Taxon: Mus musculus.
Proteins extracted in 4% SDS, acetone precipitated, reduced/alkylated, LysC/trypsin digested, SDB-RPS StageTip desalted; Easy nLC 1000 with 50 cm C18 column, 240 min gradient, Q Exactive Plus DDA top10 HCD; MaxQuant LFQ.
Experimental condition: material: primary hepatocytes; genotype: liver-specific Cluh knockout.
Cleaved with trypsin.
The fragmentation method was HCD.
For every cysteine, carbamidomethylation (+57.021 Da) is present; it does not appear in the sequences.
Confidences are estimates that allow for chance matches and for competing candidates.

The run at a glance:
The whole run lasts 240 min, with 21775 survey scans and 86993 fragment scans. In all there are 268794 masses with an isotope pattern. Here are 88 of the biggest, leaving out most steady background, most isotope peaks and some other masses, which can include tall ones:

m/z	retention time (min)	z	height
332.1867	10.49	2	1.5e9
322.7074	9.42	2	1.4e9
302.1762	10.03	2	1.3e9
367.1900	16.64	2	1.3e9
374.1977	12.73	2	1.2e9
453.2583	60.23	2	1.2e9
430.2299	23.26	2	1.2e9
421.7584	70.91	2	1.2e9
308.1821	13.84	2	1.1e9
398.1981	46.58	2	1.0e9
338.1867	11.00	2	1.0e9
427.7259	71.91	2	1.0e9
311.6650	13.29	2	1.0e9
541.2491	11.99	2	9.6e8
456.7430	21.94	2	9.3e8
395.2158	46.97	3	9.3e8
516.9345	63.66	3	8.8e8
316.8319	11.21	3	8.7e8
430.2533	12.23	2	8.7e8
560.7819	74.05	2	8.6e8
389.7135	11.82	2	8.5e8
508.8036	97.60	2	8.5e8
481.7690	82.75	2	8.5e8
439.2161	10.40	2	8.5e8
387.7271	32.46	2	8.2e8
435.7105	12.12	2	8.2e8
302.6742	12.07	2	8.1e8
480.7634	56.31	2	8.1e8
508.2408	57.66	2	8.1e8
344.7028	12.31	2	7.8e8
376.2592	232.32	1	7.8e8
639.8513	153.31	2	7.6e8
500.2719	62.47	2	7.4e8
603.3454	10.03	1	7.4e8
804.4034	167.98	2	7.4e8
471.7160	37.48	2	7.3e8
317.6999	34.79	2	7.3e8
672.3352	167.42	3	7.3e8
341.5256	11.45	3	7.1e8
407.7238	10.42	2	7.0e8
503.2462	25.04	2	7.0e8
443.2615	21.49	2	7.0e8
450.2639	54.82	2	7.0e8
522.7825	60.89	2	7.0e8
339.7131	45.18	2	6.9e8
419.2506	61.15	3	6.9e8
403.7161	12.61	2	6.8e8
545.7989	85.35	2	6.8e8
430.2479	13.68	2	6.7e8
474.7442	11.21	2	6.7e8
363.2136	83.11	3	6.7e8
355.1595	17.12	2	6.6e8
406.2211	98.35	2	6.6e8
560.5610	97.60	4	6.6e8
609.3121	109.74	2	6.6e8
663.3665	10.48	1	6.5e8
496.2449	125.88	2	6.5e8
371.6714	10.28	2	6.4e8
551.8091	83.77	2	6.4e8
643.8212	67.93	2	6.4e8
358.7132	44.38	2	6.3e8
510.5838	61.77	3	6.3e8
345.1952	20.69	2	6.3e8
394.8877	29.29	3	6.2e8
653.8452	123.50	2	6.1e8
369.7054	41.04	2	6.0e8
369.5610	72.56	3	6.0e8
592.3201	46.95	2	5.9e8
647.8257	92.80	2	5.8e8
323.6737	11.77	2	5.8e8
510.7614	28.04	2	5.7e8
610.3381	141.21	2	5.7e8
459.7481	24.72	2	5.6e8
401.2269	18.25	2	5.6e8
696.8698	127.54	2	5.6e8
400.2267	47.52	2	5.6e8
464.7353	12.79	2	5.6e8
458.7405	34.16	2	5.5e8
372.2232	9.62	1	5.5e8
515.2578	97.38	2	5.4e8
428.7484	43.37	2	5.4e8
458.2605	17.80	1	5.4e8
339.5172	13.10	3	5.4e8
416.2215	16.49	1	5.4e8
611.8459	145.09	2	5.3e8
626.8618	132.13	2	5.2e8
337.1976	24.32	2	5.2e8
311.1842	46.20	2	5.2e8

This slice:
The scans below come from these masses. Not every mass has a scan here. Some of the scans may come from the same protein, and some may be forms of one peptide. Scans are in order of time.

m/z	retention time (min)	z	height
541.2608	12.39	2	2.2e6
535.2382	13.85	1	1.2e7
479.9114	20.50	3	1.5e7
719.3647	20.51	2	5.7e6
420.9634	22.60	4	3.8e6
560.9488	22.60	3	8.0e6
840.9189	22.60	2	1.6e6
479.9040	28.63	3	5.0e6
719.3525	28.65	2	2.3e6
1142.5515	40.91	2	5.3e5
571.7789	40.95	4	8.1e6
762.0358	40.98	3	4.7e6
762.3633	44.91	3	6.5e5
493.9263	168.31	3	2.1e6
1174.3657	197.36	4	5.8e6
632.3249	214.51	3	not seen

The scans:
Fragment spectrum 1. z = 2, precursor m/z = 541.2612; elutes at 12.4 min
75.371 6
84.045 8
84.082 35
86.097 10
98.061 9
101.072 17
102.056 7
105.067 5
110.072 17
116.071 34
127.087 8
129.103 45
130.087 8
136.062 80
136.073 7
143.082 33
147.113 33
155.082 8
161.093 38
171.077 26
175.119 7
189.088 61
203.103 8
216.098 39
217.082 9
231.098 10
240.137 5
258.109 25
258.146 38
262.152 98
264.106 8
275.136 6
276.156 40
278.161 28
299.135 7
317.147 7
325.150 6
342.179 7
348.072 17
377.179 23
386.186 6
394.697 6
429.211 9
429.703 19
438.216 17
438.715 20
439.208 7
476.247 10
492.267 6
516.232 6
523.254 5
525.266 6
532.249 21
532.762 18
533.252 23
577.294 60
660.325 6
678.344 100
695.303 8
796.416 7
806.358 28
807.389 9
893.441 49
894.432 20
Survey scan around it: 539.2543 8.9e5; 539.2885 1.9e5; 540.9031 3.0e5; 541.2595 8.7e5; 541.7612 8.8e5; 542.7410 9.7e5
Matches:
#1 STSQTTVDSR [secure]
Source protein: Ubiquinone biosynthesis O-methyltransferase, mitochondrial (Coq3, Q8BMS4)
Fragment assignments:
75.371 6 ?
84.045 8 imm(Q-NH3)
84.082 35 ?
86.097 10 ?
98.061 9 ?
101.072 17 imm(Q)
102.056 7 ?
105.067 5 ?
110.072 17 ?
116.071 34 ?
127.087 8 ?
129.103 45 ?
130.087 8 ?
136.062 80 ?
136.073 7 ?
143.082 33 ?
147.113 33 ?
155.082 8 ?
161.093 38 a(2)
171.077 26 b(2)-H2O
175.119 7 y(1)
189.088 61 b(2)
203.103 8 TT internal
216.098 39 SQ internal
217.082 9 ?
231.098 10 ?
240.137 5 ?
258.109 25 b(3)-H2O
258.146 38 ?
262.152 98 y(2)
264.106 8 ?
275.136 6 ?
276.156 40 ?
278.161 28 ?
299.135 7 TSQ-H2O internal
317.147 7 TSQ internal
325.150 6 ?
342.179 7 ?
348.072 17 ?
377.179 23 y(3)
386.186 6 ?
394.697 6 y(7)-H2O(2+)
429.211 9 ?
429.703 19 ?
438.216 17 y(8)-H2O(2+)
438.715 20 ?
439.208 7 ?
476.247 10 y(4)
492.267 6 ?
516.232 6 ?
523.254 5 ?
525.266 6 ?
532.249 21 ?
532.762 18 ?
533.252 23 ?
577.294 60 y(5)
660.325 6 ?
678.344 100 y(6)
695.303 8 ?
796.416 7 ?
806.358 28 ?
807.389 9 ?
893.441 49 y(8)
894.432 20 ?

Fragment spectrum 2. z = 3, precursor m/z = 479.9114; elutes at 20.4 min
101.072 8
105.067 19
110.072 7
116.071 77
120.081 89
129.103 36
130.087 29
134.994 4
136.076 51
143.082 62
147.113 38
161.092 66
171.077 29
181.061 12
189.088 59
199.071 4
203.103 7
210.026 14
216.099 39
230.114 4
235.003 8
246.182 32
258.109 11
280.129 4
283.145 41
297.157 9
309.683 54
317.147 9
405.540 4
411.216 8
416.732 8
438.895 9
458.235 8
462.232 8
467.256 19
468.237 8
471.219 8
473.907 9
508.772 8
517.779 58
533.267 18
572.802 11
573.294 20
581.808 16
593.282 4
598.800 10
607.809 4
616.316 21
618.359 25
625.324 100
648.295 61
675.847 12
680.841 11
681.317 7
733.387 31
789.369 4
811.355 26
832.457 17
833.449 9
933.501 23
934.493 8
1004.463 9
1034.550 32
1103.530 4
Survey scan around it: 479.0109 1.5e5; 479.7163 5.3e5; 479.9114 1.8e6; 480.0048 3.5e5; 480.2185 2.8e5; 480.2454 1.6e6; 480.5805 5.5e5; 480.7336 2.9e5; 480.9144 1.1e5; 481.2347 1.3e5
Compared with scan 1, this peptide measures about 356.20 Da heavier. Recurring here: that scan's b(2). Moved by the same mass: that scan's y(2) to 618.359 (y(5) here), y(3) to 733.387 (y(6) here), y(4) to 832.457 (y(7) here), y(5) to 933.501 (y(8) here), y(6) to 1034.550 (y(9) here).
Matches:
#1 STSQTTVDSREVK [secure]
Source protein: Ubiquinone biosynthesis O-methyltransferase, mitochondrial (Coq3, Q8BMS4)
Fragment assignments:
101.072 8 imm(Q)
105.067 19 ?
110.072 7 ?
116.071 77 ?
120.081 89 ?
129.103 36 y(1)-H2O
130.087 29 y(1)-NH3
134.994 4 ?
136.076 51 ?
143.082 62 ?
147.113 38 y(1)
161.092 66 a(2)
171.077 29 b(2)-H2O
181.061 12 ?
189.088 59 b(2)
199.071 4 ?
203.103 7 TT internal
210.026 14 ?
216.099 39 SQ internal
230.114 4 QT internal
235.003 8 ?
246.182 32 y(2)
258.109 11 b(3)-H2O
280.129 4 ?
283.145 41 ?
297.157 9 ?
309.683 54 y(5)(2+)
317.147 9 TSQ internal
405.540 4 ?
411.216 8 ?
416.732 8 y(7)(2+)
438.895 9 ?
458.235 8 VDSR internal
462.232 8 ?
467.256 19 y(8)(2+)
468.237 8 ?
471.219 8 ?
473.907 9 p-H2O(3+)
508.772 8 y(9)-H2O(2+)
517.779 58 y(9)(2+)
533.267 18 ?
572.802 11 y(10)-H2O(2+)
573.294 20 y(10)-NH3(2+)
581.808 16 y(10)(2+)
593.282 4 ?
598.800 10 ?
607.809 4 ?
616.316 21 y(11)-H2O(2+)
618.359 25 y(5)
625.324 100 y(11)(2+)
648.295 61 ?
675.847 12 y(12)(2+)
680.841 11 ?
681.317 7 ?
733.387 31 y(6)
789.369 4 ?
811.355 26 ?
832.457 17 y(7)
833.449 9 ?
933.501 23 y(8)
934.493 8 ?
1004.463 9 ?
1034.550 32 y(9)
1103.530 4 ?

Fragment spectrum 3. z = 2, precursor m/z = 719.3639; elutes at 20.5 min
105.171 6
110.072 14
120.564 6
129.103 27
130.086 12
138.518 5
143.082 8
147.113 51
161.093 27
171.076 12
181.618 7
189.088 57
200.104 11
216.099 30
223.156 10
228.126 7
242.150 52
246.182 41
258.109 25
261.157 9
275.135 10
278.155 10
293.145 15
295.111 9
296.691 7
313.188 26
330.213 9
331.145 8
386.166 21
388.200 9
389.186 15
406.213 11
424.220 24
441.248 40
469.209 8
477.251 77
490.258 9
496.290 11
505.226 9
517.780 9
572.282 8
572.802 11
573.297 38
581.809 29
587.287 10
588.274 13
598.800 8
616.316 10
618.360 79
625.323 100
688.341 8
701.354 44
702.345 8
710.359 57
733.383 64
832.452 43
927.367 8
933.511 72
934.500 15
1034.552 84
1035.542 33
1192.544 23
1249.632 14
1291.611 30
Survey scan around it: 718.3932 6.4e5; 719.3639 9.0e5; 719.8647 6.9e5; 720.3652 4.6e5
Same neutral mass as scan 2, at another charge and at about the same time. Recurring here: scan 2's y(5), y(6), y(7), y(8), y(9), y(9)(2+), y(10)(2+) and y(11)(2+).
Matches:
#1 STSQTTVDSREVK [secure]
Source protein: Ubiquinone biosynthesis O-methyltransferase, mitochondrial (Coq3, Q8BMS4)
Fragment assignments:
105.171 6 ?
110.072 14 ?
120.564 6 ?
129.103 27 y(1)-H2O
130.086 12 y(1)-NH3
138.518 5 ?
143.082 8 ?
147.113 51 y(1)
161.093 27 a(2)
171.076 12 b(2)-H2O
181.618 7 ?
189.088 57 b(2)
200.104 11 ?
216.099 30 SQ internal
223.156 10 ?
228.126 7 ?
242.150 52 ?
246.182 41 y(2)
258.109 25 b(3)-H2O
261.157 9 ?
275.135 10 ?
278.155 10 ?
293.145 15 ?
295.111 9 ?
296.691 7 ?
313.188 26 ?
330.213 9 ?
331.145 8 ?
386.166 21 b(4)-H2O
388.200 9 ?
389.186 15 ?
406.213 11 ?
424.220 24 ?
441.248 40 ?
469.209 8 ?
477.251 77 ?
490.258 9 ?
496.290 11 ?
505.226 9 b(5)
517.780 9 y(9)(2+)
572.282 8 ?
572.802 11 y(10)-H2O(2+)
573.297 38 y(10)-NH3(2+)
581.809 29 y(10)(2+)
587.287 10 ?
588.274 13 ?
598.800 8 ?
616.316 10 y(11)-H2O(2+)
618.360 79 y(5)
625.323 100 y(11)(2+)
688.341 8 ?
701.354 44 ?
702.345 8 ?
710.359 57 p-H2O(2+)
733.383 64 y(6)
832.452 43 y(7)
927.367 8 ?
933.511 72 y(8)
934.500 15 ?
1034.552 84 y(9)
1035.542 33 ?
1192.544 23 b(11)
1249.632 14 y(11)
1291.611 30 b(12)

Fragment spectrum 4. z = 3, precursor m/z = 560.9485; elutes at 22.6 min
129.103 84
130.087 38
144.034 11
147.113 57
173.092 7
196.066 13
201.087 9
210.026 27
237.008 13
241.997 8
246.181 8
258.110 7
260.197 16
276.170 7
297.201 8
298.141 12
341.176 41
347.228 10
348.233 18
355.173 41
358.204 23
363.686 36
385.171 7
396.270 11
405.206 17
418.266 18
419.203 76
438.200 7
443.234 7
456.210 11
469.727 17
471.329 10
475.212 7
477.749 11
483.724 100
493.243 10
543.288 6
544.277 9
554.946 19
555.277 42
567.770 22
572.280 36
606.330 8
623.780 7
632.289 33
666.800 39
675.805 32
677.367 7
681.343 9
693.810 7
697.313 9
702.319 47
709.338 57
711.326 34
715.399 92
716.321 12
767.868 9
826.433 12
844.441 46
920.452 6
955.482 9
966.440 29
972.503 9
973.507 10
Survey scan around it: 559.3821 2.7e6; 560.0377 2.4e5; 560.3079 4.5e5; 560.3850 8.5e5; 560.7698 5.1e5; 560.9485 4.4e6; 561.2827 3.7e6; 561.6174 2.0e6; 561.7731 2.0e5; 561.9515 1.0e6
Matches:
#1 SRAQEHQEPAESALK [secure]
Source protein: Ubiquinone biosynthesis O-methyltransferase, mitochondrial (Coq3, Q8BMS4)
Fragment assignments:
129.103 84 y(1)-H2O
130.087 38 y(1)-NH3
144.034 11 ?
147.113 57 y(1)
173.092 7 ?
196.066 13 ?
201.087 9 ?
210.026 27 ?
237.008 13 ?
241.997 8 ?
246.181 8 ?
258.110 7 QE internal
260.197 16 y(2)
276.170 7 ?
297.201 8 ?
298.141 12 EPA internal
341.176 41 ?
347.228 10 ?
348.233 18 ?
355.173 41 b(6)(2+)
358.204 23 y(7)(2+)
363.686 36 ?
385.171 7 PAES internal
396.270 11 ?
405.206 17 ?
418.266 18 y(4)
419.203 76 b(7)(2+)
438.200 7 ?
443.234 7 b(4)
456.210 11 PAESA internal
469.727 17 ?
471.329 10 ?
475.212 7 b(8)-NH3(2+)
477.749 11 y(9)-H2O(2+)
483.724 100 b(8)(2+)
493.243 10 ?
543.288 6 ?
544.277 9 ?
554.946 19 p-H2O(3+)
555.277 42 ?
567.770 22 b(10)(2+)
572.280 36 b(5)
606.330 8 ?
623.780 7 b(11)-NH3(2+)
632.289 33 b(11)(2+)
666.800 39 b(12)-H2O(2+)
675.805 32 b(12)(2+)
677.367 7 ?
681.343 9 a(6)
693.810 7 ?
697.313 9 ?
702.319 47 b(13)-H2O(2+)
709.338 57 b(6)
711.326 34 b(13)(2+)
715.399 92 y(7)
716.321 12 ?
767.868 9 b(14)(2+)
826.433 12 y(8)-H2O
844.441 46 y(8)
920.452 6 ?
955.482 9 y(9)-NH3
966.440 29 b(8)
972.503 9 y(9)
973.507 10 y(9) 13C
Likely co-fragmented peptide: AENEALAM[+15.9949]QK (2+, m/z 560.77): 201.087: b(2), 493.243: y(4), 606.330: y(5), 677.367: y(6), 920.452: y(8)

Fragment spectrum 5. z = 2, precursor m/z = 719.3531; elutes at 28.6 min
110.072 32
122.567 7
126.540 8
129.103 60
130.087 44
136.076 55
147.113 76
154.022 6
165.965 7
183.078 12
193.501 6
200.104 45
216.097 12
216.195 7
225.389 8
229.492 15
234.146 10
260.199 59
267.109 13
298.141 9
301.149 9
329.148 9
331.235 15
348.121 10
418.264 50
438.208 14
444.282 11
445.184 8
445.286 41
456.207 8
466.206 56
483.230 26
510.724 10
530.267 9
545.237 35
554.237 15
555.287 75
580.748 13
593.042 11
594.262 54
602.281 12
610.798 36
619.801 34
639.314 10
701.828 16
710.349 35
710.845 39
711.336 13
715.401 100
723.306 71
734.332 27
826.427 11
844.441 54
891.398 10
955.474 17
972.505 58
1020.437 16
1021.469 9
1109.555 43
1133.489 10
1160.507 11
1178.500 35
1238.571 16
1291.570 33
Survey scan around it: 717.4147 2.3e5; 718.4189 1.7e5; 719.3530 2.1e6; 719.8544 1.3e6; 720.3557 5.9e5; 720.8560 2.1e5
Compared with scan 4, this peptide measures about 243.13 Da lighter. The peaks in common include that scan's y(1), y(2), y(4), y(7), y(8) and y(9). Moved by the same mass, divided by the ion's charge: that scan's b(4) to 200.104 (b(2) here), b(5) to 329.148 (b(3) here), b(6) to 466.206 (b(4) here), b(8) to 723.306 (b(6) here), b(11)(2+) to 510.724 (b(9)(2+) here).
Matches:
#1 AQEHQEPAESALK [secure]
Source protein: Ubiquinone biosynthesis O-methyltransferase, mitochondrial (Coq3, Q8BMS4)
Fragment assignments:
110.072 32 imm(H)
122.567 7 ?
126.540 8 ?
129.103 60 y(1)-H2O
130.087 44 y(1)-NH3
136.076 55 ?
147.113 76 y(1)
154.022 6 ?
165.965 7 ?
183.078 12 b(2)-NH3
193.501 6 ?
200.104 45 b(2)
216.097 12 ?
216.195 7 ?
225.389 8 ?
229.492 15 ?
234.146 10 ?
260.199 59 y(2)
267.109 13 EH internal
298.141 9 EPA internal
301.149 9 a(3)
329.148 9 b(3)
331.235 15 y(3)
348.121 10 ?
418.264 50 y(4)
438.208 14 a(4)
444.282 11 ?
445.184 8 ?
445.286 41 ?
456.207 8 PAESA internal
466.206 56 b(4)
483.230 26 ?
510.724 10 b(9)(2+)
530.267 9 ?
545.237 35 b(10)-H2O(2+)
554.237 15 b(10)(2+)
555.287 75 y(10)(2+)
580.748 13 b(11)-H2O(2+)
593.042 11 ?
594.262 54 b(5)
602.281 12 ?
610.798 36 y(11)-H2O(2+)
619.801 34 y(11)(2+)
639.314 10 ?
701.828 16 ?
710.349 35 p-H2O(2+)
710.845 39 p-NH3(2+)
711.336 13 ?
715.401 100 y(7)
723.306 71 b(6)
734.332 27 ?
826.427 11 y(8)-H2O
844.441 54 y(8)
891.398 10 b(8)
955.474 17 y(9)-NH3
972.505 58 y(9)
1020.437 16 b(9)
1021.469 9 ?
1109.555 43 y(10)
1133.489 10 ?
1160.507 11 b(11)-H2O
1178.500 35 b(11)
1238.571 16 ?
1291.570 33 b(12)

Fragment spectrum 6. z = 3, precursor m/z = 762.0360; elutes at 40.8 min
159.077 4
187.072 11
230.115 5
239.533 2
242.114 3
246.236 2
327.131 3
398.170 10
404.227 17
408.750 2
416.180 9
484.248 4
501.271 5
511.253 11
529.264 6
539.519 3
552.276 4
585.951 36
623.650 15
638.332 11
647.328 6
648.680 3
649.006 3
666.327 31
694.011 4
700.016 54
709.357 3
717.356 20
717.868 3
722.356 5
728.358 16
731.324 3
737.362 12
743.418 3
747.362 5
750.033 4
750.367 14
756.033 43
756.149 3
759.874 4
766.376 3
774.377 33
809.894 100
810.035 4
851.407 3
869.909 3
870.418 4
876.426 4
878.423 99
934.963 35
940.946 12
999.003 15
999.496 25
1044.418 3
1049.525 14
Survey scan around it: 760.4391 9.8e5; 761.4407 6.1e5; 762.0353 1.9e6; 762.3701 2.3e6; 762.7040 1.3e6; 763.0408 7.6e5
Matches:
#1 GETGALHANTSGSPSVREEQRT [probable]
Source protein: Ubiquinone biosynthesis O-methyltransferase, mitochondrial (Coq3, Q8BMS4)
Fragment assignments:
159.077 4 a(2)
187.072 11 b(2)
230.115 5 TGA internal
239.533 2 ?
242.114 3 GSP internal
246.236 2 ?
327.131 3 b(4)-H2O
398.170 10 b(5)-H2O
404.227 17 y(3)
408.750 2 ?
416.180 9 b(5)
484.248 4 ?
501.271 5 a(6)
511.253 11 b(6)-H2O
529.264 6 b(6)
539.519 3 ?
552.276 4 ?
585.951 36 ?
623.650 15 ?
638.332 11 a(7)
647.328 6 ?
648.680 3 ?
649.006 3 ?
666.327 31 b(7)
694.011 4 ?
700.016 54 y(20)(3+)
709.357 3 ?
717.356 20 y(13)(2+)
717.868 3 ?
722.356 5 ?
728.358 16 ?
731.324 3 ?
737.362 12 b(8)
743.418 3 ?
747.362 5 ?
750.033 4 ?
750.367 14 ?
756.033 43 p-H2O(3+)
756.149 3 ?
759.874 4 ?
766.376 3 ?
774.377 33 y(14)(2+)
809.894 100 y(15)(2+)
810.035 4 ?
851.407 3 b(9)
869.909 3 y(16)-NH3(2+)
870.418 4 y(16)-NH3(2+) 13C
876.426 4 b(18)(2+)
878.423 99 y(16)(2+)
934.963 35 y(17)(2+)
940.946 12 b(19)(2+)
999.003 15 y(19)(2+)
999.496 25 y(19)(2+) 13C
1044.418 3 ?
1049.525 14 y(20)(2+)

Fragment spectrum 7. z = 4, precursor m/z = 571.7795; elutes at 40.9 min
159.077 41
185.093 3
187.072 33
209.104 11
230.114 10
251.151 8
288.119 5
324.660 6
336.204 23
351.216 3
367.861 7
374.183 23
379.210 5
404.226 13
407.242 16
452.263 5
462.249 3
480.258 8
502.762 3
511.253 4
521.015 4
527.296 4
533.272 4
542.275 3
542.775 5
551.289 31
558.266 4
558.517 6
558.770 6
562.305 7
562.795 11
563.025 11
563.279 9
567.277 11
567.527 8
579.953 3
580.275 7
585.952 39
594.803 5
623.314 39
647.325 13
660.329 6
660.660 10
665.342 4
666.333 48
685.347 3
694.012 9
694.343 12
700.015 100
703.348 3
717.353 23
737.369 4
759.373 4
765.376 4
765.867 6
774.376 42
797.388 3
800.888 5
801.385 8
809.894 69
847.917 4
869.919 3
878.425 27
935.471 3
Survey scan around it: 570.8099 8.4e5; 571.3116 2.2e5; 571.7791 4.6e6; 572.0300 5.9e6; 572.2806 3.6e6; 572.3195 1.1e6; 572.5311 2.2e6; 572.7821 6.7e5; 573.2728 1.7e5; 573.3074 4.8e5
Same neutral mass as scan 6, at another charge and at about the same time. Recurring here: that scan's b(2), y(3), y(13)(2+), y(14)(2+), y(15)(2+), y(16)(2+) and y(20)(3+).
Matches:
#1 GETGALHANTSGSPSVREEQRT [secure]
Source protein: Ubiquinone biosynthesis O-methyltransferase, mitochondrial (Coq3, Q8BMS4)
Fragment assignments:
159.077 41 a(2)
185.093 3 SP internal
187.072 33 b(2)
209.104 11 HA internal
230.114 10 TGA internal
251.151 8 LH internal
288.119 5 b(3)
324.660 6 b(7)-H2O(2+)
336.204 23 ?
351.216 3 ?
367.861 7 y(9)(3+)
374.183 23 ?
379.210 5 GALH internal
404.226 13 y(3)
407.242 16 ?
452.263 5 ?
462.249 3 ?
480.258 8 ?
502.762 3 y(8)(2+)
511.253 4 b(6)-H2O
521.015 4 ?
527.296 4 ?
533.272 4 y(4)
542.275 3 ?
542.775 5 y(9)-NH3(2+)
551.289 31 y(9)(2+)
558.266 4 ?
558.517 6 ?
558.770 6 ?
562.305 7 ?
562.795 11 ?
563.025 11 ?
563.279 9 ?
567.277 11 p-H2O(4+)
567.527 8 p-NH3(4+)
579.953 3 ?
580.275 7 ?
585.952 39 y(16)(3+)
594.803 5 y(10)(2+)
623.314 39 y(11)(2+)
647.325 13 y(18)(3+)
660.329 6 ?
660.660 10 ?
665.342 4 ?
666.333 48 ?
685.347 3 ?
694.012 9 ?
694.343 12 ?
700.015 100 y(20)(3+)
703.348 3 ?
717.353 23 y(13)(2+)
737.369 4 ?
759.373 4 ?
765.376 4 y(14)-H2O(2+)
765.867 6 y(14)-NH3(2+)
774.376 42 y(14)(2+)
797.388 3 ?
800.888 5 y(15)-H2O(2+)
801.385 8 y(6)-NH3
809.894 69 y(15)(2+)
847.917 4 ?
869.919 3 y(16)-NH3(2+)
878.425 27 y(16)(2+)
935.471 3 ?

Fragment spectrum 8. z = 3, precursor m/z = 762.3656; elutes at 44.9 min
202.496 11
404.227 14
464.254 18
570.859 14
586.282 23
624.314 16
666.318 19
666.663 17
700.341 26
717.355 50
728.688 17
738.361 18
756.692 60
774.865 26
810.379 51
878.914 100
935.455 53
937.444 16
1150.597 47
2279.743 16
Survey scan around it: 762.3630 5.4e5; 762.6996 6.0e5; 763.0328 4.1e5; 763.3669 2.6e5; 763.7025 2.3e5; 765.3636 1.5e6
Relative to scan 7, the neutral mass is about 0.99 Da heavier. The peaks in common include scan 7's y(3) and y(13)(2+). Moved by the same mass, divided by the ion's charge: scan 7's y(14)(2+) to 774.865, y(15)(2+) to 810.379, y(16)(2+) to 878.914, y(20)(3+) to 700.341.
Matches:
#1 GETGALHAN[+0.9840]TSGSPSVREEQRT [probable]
Source protein: Ubiquinone biosynthesis O-methyltransferase, mitochondrial (Coq3, Q8BMS4)
Fragment assignments:
202.496 11 ?
404.227 14 y(3)
464.254 18 ?
570.859 14 ?
586.282 23 y(10)-NH3(2+)
624.314 16 ?
666.318 19 b(7)
666.663 17 y(19)(3+)
700.341 26 y(20)(3+)
717.355 50 y(13)(2+)
728.688 17 ?
738.361 18 ?
756.692 60 p-NH3(3+)
774.865 26 y(14)(2+)
810.379 51 y(15)(2+)
878.914 100 y(16)(2+)
935.455 53 y(17)(2+)
937.444 16 ?
1150.597 47 ?
2279.743 16 ?

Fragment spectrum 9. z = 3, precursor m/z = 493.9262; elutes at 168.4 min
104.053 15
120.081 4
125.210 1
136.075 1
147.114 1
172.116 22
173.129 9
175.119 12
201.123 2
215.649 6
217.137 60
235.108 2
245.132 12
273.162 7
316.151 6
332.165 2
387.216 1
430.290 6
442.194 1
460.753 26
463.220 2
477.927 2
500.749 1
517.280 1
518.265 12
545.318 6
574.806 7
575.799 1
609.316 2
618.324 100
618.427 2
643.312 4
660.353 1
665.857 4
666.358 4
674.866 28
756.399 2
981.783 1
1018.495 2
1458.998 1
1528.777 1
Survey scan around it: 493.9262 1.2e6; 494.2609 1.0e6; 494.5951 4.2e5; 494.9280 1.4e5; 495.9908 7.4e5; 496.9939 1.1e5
Matches:
#1 MLSLDFLDDVRR [secure]
Source protein: Signal peptidase complex catalytic subunit SEC11A (Sec11a, Q9R0P6)
Fragment assignments:
104.053 15 imm(M)
120.081 4 imm(F)
125.210 1 ?
136.075 1 ?
147.114 1 ?
172.116 22 ?
173.129 9 LS-CO internal
175.119 12 y(1)
201.123 2 LS internal
215.649 6 y(3)(2+)
217.137 60 a(2)
235.108 2 ?
245.132 12 b(2)
273.162 7 y(4)(2+)
316.151 6 SLD internal
332.165 2 b(3)
387.216 1 y(6)(2+)
430.290 6 y(3)
442.194 1 ?
460.753 26 y(7)(2+)
463.220 2 SLDF internal
477.927 2 ?
500.749 1 ?
517.280 1 ?
518.265 12 y(8)(2+)
545.318 6 y(4)
574.806 7 y(9)(2+)
575.799 1 ?
609.316 2 y(10)-H2O(2+)
618.324 100 y(10)(2+)
618.427 2 ?
643.312 4 y(5)-NH3
660.353 1 ?
665.857 4 y(11)-H2O(2+)
666.358 4 y(11)-NH3(2+)
674.866 28 y(11)(2+)
756.399 2 y(6)-NH3
981.783 1 ?
1018.495 2 y(8)-NH3
1458.998 1 ?
1528.777 1 ?

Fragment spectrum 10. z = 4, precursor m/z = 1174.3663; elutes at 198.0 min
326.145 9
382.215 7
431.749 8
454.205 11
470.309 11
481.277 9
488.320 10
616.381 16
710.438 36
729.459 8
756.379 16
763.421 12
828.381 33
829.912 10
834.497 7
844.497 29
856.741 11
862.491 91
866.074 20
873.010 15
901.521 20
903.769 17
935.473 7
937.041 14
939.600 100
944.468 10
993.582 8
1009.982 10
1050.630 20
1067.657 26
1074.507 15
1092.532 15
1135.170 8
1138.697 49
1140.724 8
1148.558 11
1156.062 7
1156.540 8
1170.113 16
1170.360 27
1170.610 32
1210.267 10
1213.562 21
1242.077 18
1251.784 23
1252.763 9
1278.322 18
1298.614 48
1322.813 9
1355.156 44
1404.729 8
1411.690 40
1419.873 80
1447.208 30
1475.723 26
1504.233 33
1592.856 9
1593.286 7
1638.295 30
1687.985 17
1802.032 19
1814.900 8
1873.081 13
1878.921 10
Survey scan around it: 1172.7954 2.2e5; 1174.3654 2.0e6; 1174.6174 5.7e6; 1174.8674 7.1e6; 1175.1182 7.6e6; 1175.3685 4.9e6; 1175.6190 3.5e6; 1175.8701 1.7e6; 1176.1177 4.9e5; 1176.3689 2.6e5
Matches: unknown

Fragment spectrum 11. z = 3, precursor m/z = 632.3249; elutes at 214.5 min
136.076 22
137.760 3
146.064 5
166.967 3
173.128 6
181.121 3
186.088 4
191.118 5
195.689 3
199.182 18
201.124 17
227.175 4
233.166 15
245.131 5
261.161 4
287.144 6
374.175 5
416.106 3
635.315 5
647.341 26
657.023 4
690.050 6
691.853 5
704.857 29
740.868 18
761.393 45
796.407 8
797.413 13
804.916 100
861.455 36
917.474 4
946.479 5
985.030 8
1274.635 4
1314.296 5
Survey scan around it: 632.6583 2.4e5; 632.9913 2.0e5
Matches:
#1 [+42.0106]-MLSLDFLDDVRRMNK [probable]
Source protein: Signal peptidase complex catalytic subunit SEC11A (Sec11a, Q9R0P6)
Fragment assignments:
136.076 22 ?
137.760 3 ?
146.064 5 a(1)
166.967 3 ?
173.128 6 LS-CO internal
181.121 3 ?
186.088 4 ?
191.118 5 ?
195.689 3 ?
199.182 18 ?
201.124 17 LS internal
227.175 4 ?
233.166 15 ?
245.131 5 ?
261.161 4 y(2)
287.144 6 b(2)
374.175 5 b(3)
416.106 3 ?
635.315 5 ?
647.341 26 y(10)(2+)
657.023 4 ?
690.050 6 ?
691.853 5 ?
704.857 29 y(11)(2+)
740.868 18 ?
761.393 45 y(12)(2+)
796.407 8 y(13)-NH3(2+)
797.413 13 ?
804.916 100 y(13)(2+)
861.455 36 y(14)(2+)
917.474 4 ?
946.479 5 ?
985.030 8 ?
1274.635 4 ?
1314.296 5 ?

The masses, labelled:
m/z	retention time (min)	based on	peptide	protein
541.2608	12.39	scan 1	STSQTTVDSR	Coq3
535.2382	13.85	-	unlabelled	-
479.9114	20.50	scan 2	STSQTTVDSREVK	Coq3
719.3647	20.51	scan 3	STSQTTVDSREVK	Coq3
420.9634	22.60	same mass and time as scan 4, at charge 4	SRAQEHQEPAESALK	Coq3
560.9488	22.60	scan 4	SRAQEHQEPAESALK	Coq3
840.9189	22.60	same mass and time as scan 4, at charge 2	SRAQEHQEPAESALK	Coq3
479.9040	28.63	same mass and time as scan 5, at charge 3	AQEHQEPAESALK	Coq3
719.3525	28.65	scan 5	AQEHQEPAESALK	Coq3
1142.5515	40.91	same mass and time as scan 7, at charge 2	GETGALHANTSGSPSVREEQRT	Coq3
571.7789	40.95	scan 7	GETGALHANTSGSPSVREEQRT	Coq3
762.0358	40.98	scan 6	GETGALHANTSGSPSVREEQRT	Coq3
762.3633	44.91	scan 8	GETGALHAN[+0.9840]TSGSPSVREEQRT	Coq3
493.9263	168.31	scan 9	MLSLDFLDDVRR	Sec11a
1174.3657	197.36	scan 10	unlabelled	-
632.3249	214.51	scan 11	[+42.0106]-MLSLDFLDDVRRMNK	Sec11a

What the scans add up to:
- Scans 1, 2, 3, 4, 5, 6, 7 and 8: 5 peptides of Ubiquinone biosynthesis O-methyltransferase, mitochondrial (Coq3, Q8BMS4). These scans cover residues 87-99 and 334-370 of its 370 residues.
- Scans 9 and 11: 2 peptides of Signal peptidase complex catalytic subunit SEC11A (Sec11a, Q9R0P6). These scans cover residues 1-15 of its 179 residues.